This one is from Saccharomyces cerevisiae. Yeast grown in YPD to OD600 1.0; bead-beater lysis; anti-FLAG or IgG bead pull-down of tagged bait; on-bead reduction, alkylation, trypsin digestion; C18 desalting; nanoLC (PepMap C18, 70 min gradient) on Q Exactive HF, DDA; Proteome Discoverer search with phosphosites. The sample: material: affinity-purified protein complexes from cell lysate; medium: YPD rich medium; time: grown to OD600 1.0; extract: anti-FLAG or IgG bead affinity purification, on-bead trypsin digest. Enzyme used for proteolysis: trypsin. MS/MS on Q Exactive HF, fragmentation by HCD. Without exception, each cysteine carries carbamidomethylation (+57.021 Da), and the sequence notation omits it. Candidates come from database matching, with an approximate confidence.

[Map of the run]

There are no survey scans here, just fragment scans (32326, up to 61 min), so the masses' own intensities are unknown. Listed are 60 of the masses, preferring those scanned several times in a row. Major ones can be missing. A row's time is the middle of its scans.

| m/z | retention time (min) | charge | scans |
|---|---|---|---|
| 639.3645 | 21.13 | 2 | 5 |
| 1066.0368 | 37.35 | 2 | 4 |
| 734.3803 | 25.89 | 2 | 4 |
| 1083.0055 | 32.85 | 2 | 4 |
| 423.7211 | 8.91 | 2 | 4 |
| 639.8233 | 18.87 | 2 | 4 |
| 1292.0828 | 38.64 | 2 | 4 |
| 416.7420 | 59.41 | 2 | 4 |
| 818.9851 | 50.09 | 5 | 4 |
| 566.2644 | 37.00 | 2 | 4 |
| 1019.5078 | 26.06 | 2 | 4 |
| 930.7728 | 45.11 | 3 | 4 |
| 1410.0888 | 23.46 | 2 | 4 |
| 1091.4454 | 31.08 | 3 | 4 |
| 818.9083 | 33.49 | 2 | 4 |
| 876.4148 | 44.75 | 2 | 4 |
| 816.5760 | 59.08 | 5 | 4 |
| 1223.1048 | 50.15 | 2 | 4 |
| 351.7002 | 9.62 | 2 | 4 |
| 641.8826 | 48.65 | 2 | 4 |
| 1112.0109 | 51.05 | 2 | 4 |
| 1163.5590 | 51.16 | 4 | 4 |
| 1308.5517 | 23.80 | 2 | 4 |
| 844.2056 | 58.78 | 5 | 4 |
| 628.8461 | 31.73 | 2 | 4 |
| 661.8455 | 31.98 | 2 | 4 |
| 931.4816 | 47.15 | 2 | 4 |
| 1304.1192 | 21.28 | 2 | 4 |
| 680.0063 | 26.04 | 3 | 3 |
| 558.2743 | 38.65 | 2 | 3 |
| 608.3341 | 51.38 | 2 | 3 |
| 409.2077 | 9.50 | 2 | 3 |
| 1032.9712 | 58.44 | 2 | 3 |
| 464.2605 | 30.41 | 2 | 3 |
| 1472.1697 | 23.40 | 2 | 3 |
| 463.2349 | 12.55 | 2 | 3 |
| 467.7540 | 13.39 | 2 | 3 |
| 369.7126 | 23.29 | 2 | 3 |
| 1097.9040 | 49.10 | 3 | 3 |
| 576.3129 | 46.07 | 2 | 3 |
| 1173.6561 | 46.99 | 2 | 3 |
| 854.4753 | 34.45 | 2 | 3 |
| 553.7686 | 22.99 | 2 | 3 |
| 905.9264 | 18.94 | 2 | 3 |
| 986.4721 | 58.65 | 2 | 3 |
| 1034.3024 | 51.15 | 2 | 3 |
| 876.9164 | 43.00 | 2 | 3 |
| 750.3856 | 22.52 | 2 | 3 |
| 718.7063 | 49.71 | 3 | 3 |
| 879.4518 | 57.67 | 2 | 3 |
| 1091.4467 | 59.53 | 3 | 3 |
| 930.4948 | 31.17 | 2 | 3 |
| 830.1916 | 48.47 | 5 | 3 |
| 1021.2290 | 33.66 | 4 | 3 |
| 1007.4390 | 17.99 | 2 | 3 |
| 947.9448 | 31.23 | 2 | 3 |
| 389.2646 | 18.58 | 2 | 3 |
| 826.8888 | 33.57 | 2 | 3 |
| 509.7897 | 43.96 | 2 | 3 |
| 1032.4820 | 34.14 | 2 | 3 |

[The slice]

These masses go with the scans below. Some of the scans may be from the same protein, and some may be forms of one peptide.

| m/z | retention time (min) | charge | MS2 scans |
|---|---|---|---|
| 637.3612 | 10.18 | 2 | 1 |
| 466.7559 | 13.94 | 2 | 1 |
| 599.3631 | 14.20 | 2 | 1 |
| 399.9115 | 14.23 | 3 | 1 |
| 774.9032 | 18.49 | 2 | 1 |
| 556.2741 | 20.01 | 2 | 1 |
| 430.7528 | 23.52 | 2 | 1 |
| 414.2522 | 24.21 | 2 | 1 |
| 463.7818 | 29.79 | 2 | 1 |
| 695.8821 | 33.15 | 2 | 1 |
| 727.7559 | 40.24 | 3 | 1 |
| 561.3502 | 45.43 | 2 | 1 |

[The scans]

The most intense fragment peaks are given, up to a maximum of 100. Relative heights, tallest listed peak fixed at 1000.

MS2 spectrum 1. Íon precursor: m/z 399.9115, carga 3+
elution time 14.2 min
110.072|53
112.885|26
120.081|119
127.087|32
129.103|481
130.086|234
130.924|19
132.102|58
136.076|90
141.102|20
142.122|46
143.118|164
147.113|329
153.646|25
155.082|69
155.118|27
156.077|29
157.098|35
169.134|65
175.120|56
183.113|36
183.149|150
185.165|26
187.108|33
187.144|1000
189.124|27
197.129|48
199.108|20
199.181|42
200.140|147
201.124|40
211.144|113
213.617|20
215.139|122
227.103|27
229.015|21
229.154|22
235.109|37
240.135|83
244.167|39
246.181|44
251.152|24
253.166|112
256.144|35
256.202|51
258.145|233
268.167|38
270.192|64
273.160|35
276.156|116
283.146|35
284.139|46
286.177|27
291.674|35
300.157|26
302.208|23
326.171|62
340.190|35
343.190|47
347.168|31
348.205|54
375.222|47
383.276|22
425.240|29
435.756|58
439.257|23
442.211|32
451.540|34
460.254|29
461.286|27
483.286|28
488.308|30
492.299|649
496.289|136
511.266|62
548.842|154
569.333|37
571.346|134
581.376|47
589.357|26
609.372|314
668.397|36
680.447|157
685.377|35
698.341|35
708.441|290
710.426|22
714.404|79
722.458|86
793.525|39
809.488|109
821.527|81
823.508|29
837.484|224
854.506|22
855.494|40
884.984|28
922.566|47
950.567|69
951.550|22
Match: TLLRPELVEK - 99%
Protein: Clustered mitochondria protein 1 (CLU1, Q03690)
Marked peaks:
129.10	y(1)-H2O
130.09	y(1)-NH3
147.11	y(1)
187.14	a(2)
197.13	b(2)-H2O
215.14	b(2)
258.15	y(2)-H2O
276.16	y(2)
340.19	int. PEL
375.22	y(3)
383.28	int. LLR
435.76	y(7)^2
439.26	int. PELV
488.31	y(4)
492.30	y(8)^2
496.29	int. LRPE
548.84	y(9)^2
581.38	b(5)
710.43	b(6)
714.40	y(6)
823.51	b(7)
922.57	b(8)

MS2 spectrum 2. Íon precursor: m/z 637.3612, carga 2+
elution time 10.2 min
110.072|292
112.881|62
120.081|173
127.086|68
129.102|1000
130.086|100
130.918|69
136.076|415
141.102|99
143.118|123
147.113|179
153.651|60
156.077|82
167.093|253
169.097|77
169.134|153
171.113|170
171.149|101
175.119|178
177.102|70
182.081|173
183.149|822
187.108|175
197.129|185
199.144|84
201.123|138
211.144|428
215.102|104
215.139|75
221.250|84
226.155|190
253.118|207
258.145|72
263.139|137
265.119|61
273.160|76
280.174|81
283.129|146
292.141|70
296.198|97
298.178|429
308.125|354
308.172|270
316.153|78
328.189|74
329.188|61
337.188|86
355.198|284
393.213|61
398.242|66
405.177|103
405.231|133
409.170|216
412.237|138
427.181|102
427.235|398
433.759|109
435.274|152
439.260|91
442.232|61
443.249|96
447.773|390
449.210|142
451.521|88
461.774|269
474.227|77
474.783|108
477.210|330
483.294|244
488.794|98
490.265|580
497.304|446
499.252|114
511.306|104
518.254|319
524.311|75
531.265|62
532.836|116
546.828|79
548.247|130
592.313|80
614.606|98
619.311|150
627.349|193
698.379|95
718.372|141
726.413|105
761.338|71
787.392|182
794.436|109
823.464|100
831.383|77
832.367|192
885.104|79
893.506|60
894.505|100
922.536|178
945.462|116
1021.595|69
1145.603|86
Match: KPTDGKPVVVAY - 90%
Protein: Clustered mitochondria protein 1 (CLU1, Q03690)
Marked peaks:
136.08	imm. Y
182.08	y(1)
226.16	b(2)
253.12	y(2)
412.24	b(8)^2
442.23	b(4)
461.77	b(9)^2
499.25	b(5)
511.31	b(10)^2
546.83	b(11)^2
627.35	b(6)
823.46	b(8)
922.54	b(9)
1021.60	b(10)
1145.60	y(11)

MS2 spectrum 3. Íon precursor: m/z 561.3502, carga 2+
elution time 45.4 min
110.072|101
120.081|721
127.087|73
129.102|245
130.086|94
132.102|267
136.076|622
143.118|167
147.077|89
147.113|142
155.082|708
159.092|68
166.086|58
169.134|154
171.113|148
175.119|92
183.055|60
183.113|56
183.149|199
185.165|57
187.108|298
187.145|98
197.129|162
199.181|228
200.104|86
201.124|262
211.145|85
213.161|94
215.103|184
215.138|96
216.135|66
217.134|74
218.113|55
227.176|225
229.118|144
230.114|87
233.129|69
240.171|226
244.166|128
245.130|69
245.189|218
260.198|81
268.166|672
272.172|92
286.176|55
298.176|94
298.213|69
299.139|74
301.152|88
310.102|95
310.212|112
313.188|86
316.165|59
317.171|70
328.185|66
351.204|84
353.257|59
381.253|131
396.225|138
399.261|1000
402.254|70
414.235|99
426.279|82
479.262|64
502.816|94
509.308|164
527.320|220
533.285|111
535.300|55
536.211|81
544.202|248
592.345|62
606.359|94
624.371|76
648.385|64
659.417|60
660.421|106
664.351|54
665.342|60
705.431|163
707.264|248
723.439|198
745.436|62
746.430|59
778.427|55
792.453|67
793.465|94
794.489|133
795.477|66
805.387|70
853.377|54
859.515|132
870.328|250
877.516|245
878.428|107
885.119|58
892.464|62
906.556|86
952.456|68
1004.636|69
Match: ILAQTPVPGLL - 99%
Protein: Clustered mitochondria protein 1 (CLU1, Q03690)
Marked peaks:
132.10	y(1)
199.18	a(2)
227.18	b(2)
245.19	y(2)
268.17	int. PGL
298.18	int. TPV
298.21	b(3)
301.15	int. AQT
313.19	int. LAQ
351.20	int. PVPG
381.25	y(4)-H2O
399.26	y(4)
414.24	int. LAQT
509.31	b(5)-H2O
527.32	b(5)
606.36	b(6)-H2O
624.37	b(6)
705.43	b(7)-H2O
723.44	b(7)
877.52	b(9)

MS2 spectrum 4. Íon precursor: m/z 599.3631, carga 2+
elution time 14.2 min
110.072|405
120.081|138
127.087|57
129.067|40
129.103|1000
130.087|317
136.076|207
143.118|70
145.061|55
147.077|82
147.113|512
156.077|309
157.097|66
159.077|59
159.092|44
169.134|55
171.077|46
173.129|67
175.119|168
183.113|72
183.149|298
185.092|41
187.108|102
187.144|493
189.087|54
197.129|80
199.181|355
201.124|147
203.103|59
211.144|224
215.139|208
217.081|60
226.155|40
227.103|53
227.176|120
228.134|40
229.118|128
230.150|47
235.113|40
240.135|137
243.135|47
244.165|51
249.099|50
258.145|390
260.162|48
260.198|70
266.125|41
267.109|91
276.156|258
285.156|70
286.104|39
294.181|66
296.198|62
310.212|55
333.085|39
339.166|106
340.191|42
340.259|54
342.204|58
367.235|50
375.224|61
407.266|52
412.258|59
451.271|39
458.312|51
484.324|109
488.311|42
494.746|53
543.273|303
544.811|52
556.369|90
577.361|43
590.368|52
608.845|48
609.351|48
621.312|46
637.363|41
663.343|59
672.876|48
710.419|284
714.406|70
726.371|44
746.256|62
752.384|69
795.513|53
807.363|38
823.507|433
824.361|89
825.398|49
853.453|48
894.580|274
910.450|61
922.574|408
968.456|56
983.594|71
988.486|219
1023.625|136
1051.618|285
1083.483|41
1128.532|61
Same neutral mass as scan 1, in a different charge state and at about the same time. Shared peaks include that scan's b(6), b(7), b(8), y(1), y(2), y(3), y(4) and y(6).
Match: TLLRPELVEK - 99%
Protein: Clustered mitochondria protein 1 (CLU1, Q03690)
Marked peaks:
129.10	y(1)-H2O
130.09	y(1)-NH3
147.11	y(1)
187.14	a(2)
197.13	b(2)-H2O
215.14	b(2)
258.15	y(2)-H2O
276.16	y(2)
310.21	b(3)-H2O
342.20	int. ELV
375.22	y(3)
412.26	b(7)^2
484.32	b(4)
488.31	y(4)
710.42	b(6)
714.41	y(6)
795.51	a(7)
823.51	b(7)
894.58	a(8)
922.57	b(8)
983.59	y(8)
1023.63	a(9)
1051.62	b(9)

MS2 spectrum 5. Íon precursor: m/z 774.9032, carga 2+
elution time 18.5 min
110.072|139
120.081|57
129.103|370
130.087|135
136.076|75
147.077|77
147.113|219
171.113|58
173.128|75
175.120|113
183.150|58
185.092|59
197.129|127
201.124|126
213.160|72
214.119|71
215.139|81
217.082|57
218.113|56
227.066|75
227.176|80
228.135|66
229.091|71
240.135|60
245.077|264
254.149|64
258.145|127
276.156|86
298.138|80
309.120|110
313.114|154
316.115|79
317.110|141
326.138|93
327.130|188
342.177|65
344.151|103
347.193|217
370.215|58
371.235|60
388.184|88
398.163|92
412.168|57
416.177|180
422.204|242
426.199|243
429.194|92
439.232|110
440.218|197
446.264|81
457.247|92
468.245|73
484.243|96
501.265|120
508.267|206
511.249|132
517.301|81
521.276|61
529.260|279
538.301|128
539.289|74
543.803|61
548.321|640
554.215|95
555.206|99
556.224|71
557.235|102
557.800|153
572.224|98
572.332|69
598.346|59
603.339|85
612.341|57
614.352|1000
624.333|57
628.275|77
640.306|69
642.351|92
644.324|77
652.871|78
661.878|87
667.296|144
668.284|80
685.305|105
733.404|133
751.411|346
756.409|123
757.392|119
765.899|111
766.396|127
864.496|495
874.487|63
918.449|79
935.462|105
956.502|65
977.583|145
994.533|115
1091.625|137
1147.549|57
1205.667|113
Match: EDVNNILHPAVAEK - 99%
Protein: Clustered mitochondria protein 1 (CLU1, Q03690)
Marked peaks:
110.07	imm. H
129.10	y(1)-H2O
130.09	y(1)-NH3
147.11	y(1)
171.11	int. AV
214.12	int. VN
217.08	a(2)
227.07	b(2)-H2O
227.18	int. IL
228.14	int. NI
245.08	b(2)
258.15	y(2)-H2O
276.16	y(2)
326.14	b(3)-H2O
342.18	int. NNI
344.15	b(3)
347.19	y(3)
446.26	y(4)
468.25	int. PAVAE
517.30	y(5)
554.22	b(5)-H2O
555.21	b(5)-NH3
603.34	y(11)^2
614.35	y(6)
652.87	y(12)^2
668.28	b(6)-NH3
733.40	y(7)-H2O
751.41	y(7)
765.90	p-H2O^2
766.40	p-NH3^2
864.50	y(8)
935.46	b(8)
977.58	y(9)
1091.63	y(10)
1205.67	y(11)

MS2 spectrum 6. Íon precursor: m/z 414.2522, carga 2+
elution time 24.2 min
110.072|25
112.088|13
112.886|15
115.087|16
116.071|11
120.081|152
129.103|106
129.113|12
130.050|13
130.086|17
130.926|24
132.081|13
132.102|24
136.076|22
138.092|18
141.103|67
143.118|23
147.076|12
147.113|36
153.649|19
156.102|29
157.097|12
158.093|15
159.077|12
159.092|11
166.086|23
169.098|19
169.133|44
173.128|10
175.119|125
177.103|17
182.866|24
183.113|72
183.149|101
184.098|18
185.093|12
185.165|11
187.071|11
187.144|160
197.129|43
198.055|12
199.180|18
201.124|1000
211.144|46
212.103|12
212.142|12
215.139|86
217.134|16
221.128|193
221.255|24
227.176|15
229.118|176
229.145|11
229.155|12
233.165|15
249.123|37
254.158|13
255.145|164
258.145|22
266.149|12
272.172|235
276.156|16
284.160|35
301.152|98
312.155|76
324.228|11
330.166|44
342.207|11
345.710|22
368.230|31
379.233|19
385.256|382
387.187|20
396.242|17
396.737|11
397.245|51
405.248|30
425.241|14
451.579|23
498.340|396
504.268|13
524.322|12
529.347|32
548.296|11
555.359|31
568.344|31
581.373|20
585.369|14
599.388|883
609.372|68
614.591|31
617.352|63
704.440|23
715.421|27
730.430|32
Match: DLTIIPR - 99%
Protein: Clustered mitochondria protein 1 (CLU1, Q03690)
Marked peaks:
112.09	imm. R-NH3
129.11	imm. R
158.09	y(1)-NH3
175.12	y(1)
183.15	int. IP-CO
187.14	int. LT-CO
197.13	int. LT-H2O
199.18	int. II-CO
201.12	a(2)
211.14	int. IP
215.14	int. LT
227.18	int. II
229.12	b(2)
255.15	y(2)-NH3
272.17	y(2)
312.16	b(3)-H2O
324.23	int. IIP
330.17	b(3)
368.23	y(3)-NH3
385.26	y(3)
405.25	p-H2O^2
425.24	b(4)-H2O
498.34	y(4)
581.37	y(5)-H2O
599.39	y(5)

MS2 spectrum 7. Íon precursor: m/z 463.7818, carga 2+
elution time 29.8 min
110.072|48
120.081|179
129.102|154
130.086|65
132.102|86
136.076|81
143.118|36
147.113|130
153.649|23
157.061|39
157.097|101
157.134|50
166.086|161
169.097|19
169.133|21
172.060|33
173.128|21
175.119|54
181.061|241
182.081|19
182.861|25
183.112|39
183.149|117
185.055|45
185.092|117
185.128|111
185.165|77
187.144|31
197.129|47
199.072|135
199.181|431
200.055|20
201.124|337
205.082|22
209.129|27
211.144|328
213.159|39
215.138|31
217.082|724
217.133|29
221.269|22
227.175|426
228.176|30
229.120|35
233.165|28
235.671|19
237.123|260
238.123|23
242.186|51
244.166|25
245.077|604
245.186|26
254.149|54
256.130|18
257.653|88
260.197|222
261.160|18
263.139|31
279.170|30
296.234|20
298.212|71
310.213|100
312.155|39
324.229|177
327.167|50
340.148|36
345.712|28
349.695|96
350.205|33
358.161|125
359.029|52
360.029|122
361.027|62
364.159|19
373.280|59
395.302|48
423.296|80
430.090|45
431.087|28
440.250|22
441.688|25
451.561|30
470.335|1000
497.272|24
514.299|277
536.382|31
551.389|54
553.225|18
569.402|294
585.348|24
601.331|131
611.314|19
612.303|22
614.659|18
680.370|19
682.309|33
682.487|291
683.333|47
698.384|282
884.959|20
Match: DELVPLIK - 99%
Protein: Clustered mitochondria protein 1 (CLU1, Q03690)
Marked peaks:
129.10	y(1)-H2O
130.09	y(1)-NH3
147.11	y(1)
217.08	a(2)
235.67	y(4)^2
242.19	y(2)-H2O
245.08	b(2)
260.20	y(2)
310.21	int. LVP
324.23	int. PLI
340.15	b(3)-H2O
358.16	b(3)
373.28	y(3)
423.30	int. LVPL
470.34	y(4)
569.40	y(5)
682.49	y(6)

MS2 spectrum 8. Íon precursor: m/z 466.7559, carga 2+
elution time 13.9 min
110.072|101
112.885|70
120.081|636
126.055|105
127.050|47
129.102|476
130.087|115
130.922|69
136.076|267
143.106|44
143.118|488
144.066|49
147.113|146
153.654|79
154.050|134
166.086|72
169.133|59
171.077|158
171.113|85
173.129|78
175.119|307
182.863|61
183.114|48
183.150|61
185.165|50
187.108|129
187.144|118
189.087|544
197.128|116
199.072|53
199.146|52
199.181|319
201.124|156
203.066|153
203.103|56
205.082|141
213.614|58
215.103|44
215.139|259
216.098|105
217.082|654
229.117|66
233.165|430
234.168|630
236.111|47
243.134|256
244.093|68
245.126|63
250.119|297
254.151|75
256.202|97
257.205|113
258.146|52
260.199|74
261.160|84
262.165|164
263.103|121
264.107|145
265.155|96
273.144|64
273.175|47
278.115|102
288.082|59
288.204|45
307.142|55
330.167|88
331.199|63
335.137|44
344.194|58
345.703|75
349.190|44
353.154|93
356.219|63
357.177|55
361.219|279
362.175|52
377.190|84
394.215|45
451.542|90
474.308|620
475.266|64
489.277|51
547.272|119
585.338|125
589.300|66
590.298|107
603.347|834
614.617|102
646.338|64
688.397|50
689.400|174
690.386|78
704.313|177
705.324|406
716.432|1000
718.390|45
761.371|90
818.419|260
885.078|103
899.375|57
Match: SELEIVSR - 98%
Protein: Clustered mitochondria protein 1 (CLU1, Q03690)
Marked peaks:
175.12	y(1)
189.09	a(2)
199.07	b(2)-H2O
217.08	b(2)
245.13	y(2)-NH3
330.17	b(3)
344.19	y(3)-NH3
356.22	int. LEI
361.22	y(3)
474.31	y(4)
585.34	y(5)-H2O
603.35	y(5)
716.43	y(6)

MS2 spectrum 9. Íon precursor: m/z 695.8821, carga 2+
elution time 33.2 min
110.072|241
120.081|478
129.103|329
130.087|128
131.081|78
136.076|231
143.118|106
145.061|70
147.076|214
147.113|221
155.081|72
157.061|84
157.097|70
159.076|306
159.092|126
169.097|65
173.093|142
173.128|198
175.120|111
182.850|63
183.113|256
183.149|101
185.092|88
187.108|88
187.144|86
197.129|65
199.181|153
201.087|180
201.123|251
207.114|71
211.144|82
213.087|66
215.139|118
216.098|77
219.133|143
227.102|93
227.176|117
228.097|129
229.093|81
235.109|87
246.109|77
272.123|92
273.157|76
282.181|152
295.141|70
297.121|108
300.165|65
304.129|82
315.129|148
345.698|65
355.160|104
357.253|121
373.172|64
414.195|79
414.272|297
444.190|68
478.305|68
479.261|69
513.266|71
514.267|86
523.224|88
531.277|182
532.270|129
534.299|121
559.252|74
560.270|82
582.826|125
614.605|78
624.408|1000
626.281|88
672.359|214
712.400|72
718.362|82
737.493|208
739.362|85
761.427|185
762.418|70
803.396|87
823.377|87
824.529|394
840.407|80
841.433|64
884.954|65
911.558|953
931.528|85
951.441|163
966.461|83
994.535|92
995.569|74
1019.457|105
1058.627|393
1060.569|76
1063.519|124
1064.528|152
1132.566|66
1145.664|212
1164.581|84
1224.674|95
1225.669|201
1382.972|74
Match: TGSSFSSLPLGPIK - 99%
Protein: Clustered mitochondria protein 1 (CLU1, Q03690)
Marked peaks:
120.08	imm. F
129.10	y(1)-H2O
130.09	y(1)-NH3
131.08	a(2)
147.11	y(1)
159.08	b(2)
228.10	b(3)-H2O
246.11	b(3)
315.13	b(4)-H2O
357.25	y(3)
414.27	y(4)
478.31	int. PLGPI
624.41	y(6)
737.49	y(7)
824.53	y(8)
911.56	y(9)
1058.63	y(10)
1145.66	y(11)

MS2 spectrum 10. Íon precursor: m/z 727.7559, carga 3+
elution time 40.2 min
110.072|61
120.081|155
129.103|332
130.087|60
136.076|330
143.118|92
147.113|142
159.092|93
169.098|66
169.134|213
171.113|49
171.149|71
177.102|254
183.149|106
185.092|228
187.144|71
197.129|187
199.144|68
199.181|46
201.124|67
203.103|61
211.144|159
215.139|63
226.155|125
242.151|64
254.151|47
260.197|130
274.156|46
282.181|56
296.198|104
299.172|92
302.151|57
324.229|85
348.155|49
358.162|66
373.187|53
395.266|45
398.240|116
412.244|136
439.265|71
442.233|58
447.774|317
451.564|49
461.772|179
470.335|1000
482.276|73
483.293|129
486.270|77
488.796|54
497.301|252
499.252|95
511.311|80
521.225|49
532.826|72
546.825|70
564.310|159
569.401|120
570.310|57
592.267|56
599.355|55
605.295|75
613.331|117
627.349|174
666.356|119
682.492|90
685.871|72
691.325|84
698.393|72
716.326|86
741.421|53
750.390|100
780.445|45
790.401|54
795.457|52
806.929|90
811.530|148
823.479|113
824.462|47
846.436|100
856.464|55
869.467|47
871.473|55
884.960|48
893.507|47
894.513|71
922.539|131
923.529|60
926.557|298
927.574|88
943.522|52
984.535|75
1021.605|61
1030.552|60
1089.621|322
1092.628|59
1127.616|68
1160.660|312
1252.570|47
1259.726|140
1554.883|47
Compared with scan 2, this peptide measures about 907.54 Da heavier. The peaks in common include that scan's b(6), b(8), b(8)^2, b(9), b(9)^2, b(10), b(10)^2 and b(11)^2. Moved by the same mass: scan 2's y(1) to 1089.62 (y(9) here), y(2) to 1160.66 (y(10) here).
Match: KPTDGKPVVVAYDELVPLIK - 99%
Protein: Clustered mitochondria protein 1 (CLU1, Q03690)
Marked peaks:
129.10	y(1)-H2O
130.09	y(1)-NH3
136.08	imm. Y
143.12	int. VA-CO
147.11	y(1)
169.13	int. PV-CO
171.11	int. VA
171.15	int. VV-CO
183.15	int. PL-CO
187.14	y(3)^2
197.13	int. PV
199.14	int. VV
211.14	int. PL
226.16	b(2)
260.20	y(2)
296.20	int. PVV
324.23	int. PLI
358.16	int. DEL
395.27	int. PVVV
412.24	b(8)^2
442.23	b(4)
461.77	b(9)^2
470.34	y(4)
499.25	b(5)
511.31	b(10)^2
521.23	int. YDEL
546.83	b(11)^2
569.40	y(5)
599.36	a(6)
627.35	b(6)
682.49	y(6)
685.87	b(13)^2
750.39	b(14)^2
806.93	b(15)^2
811.53	y(7)
823.48	b(8)
856.46	b(16)^2
922.54	b(9)
926.56	y(8)
1021.61	b(10)
1089.62	y(9)
1160.66	y(10)
1259.73	y(11)

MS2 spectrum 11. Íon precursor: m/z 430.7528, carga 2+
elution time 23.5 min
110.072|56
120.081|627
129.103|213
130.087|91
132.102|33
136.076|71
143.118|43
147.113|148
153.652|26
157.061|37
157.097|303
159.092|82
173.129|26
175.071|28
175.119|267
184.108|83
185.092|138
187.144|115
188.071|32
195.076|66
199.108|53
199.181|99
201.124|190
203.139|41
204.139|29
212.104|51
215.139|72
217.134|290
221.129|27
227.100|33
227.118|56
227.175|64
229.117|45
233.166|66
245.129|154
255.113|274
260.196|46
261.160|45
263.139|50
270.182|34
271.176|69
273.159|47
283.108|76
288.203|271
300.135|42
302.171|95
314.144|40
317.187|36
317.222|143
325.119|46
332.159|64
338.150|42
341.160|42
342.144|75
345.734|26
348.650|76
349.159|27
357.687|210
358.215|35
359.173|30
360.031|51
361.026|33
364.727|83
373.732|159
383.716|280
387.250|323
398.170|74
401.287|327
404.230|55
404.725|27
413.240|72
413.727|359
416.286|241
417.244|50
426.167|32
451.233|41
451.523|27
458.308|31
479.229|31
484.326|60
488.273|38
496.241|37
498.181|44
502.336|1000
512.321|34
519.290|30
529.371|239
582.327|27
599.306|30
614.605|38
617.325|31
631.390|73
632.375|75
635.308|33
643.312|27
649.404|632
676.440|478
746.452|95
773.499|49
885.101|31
Match: NPFTLIR - 99%
Protein: Clustered mitochondria protein 1 (CLU1, Q03690)
Marked peaks:
120.08	imm. F
175.12	y(1)
184.11	a(2)
195.08	b(2)-NH3
212.10	b(2)
271.18	y(2)-NH3
288.20	y(2)
341.16	b(3)-H2O
342.14	b(3)-NH3
359.17	b(3)
364.73	y(6)-H2O^2
373.73	y(6)^2
401.29	y(3)
484.33	y(4)-H2O
502.34	y(4)
631.39	y(5)-H2O
632.38	y(5)-NH3
649.40	y(5)
746.45	y(6)

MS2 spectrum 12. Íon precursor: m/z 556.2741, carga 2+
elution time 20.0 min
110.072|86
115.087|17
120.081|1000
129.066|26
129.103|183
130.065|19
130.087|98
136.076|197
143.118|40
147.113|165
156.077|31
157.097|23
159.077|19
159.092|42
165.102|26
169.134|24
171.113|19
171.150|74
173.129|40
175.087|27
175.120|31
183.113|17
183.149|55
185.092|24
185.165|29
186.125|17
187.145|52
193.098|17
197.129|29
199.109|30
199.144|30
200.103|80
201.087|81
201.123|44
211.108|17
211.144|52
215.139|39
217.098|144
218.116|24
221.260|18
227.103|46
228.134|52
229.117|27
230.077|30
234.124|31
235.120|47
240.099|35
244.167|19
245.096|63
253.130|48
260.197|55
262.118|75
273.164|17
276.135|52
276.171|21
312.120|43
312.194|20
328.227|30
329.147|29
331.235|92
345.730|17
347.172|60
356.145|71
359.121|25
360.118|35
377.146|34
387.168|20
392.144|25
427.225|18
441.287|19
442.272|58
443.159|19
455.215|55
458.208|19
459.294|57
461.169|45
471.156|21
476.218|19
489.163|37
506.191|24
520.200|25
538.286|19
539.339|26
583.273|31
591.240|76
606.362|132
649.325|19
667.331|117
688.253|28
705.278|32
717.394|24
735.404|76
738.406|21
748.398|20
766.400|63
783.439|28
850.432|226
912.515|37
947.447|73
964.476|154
Match: FNDEFQAIK - 99%
Protein: Clustered mitochondria protein 1 (CLU1, Q03690)
Marked peaks:
120.08	imm. F
129.10	y(1)-H2O
130.09	y(1)-NH3
147.11	y(1)
200.10	int. QA
230.08	int. ND
234.12	a(2)
260.20	y(2)
262.12	b(2)
276.14	int. FQ
331.24	y(3)
347.17	int. FQA
359.12	int. NDE
360.12	b(3)-NH3
377.15	b(3)
392.14	int. DEF
459.29	y(4)
476.22	int. EFQA
489.16	b(4)-NH3
506.19	b(4)
606.36	y(5)
717.39	y(6)-H2O
735.40	y(6)
850.43	y(7)
947.45	y(8)-NH3
964.48	y(8)

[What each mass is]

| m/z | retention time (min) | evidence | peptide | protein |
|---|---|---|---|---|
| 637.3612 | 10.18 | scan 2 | KPTDGKPVVVAY | CLU1 |
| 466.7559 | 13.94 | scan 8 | SELEIVSR | CLU1 |
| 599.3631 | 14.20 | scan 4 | TLLRPELVEK | CLU1 |
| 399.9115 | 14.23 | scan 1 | TLLRPELVEK | CLU1 |
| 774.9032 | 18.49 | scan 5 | EDVNNILHPAVAEK | CLU1 |
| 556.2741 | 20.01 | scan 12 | FNDEFQAIK | CLU1 |
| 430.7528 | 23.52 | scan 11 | NPFTLIR | CLU1 |
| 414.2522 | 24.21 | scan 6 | DLTIIPR | CLU1 |
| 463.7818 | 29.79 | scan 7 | DELVPLIK | CLU1 |
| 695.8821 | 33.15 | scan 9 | TGSSFSSLPLGPIK | CLU1 |
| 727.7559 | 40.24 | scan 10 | KPTDGKPVVVAYDELVPLIK | CLU1 |
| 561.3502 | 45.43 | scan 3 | ILAQTPVPGLL | CLU1 |

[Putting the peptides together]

- Scans 1, 2, 3, 4, 5, 6, 7, 8, 9, 10, 11 and 12: 11 peptides of Clustered mitochondria protein 1 (CLU1, Q03690). These scans cover residues 141-154, 361-369, 486-496, 615-624, 791-810, 812-819, 908-914, 962-968 and 1009-1022 of its 1277 residues.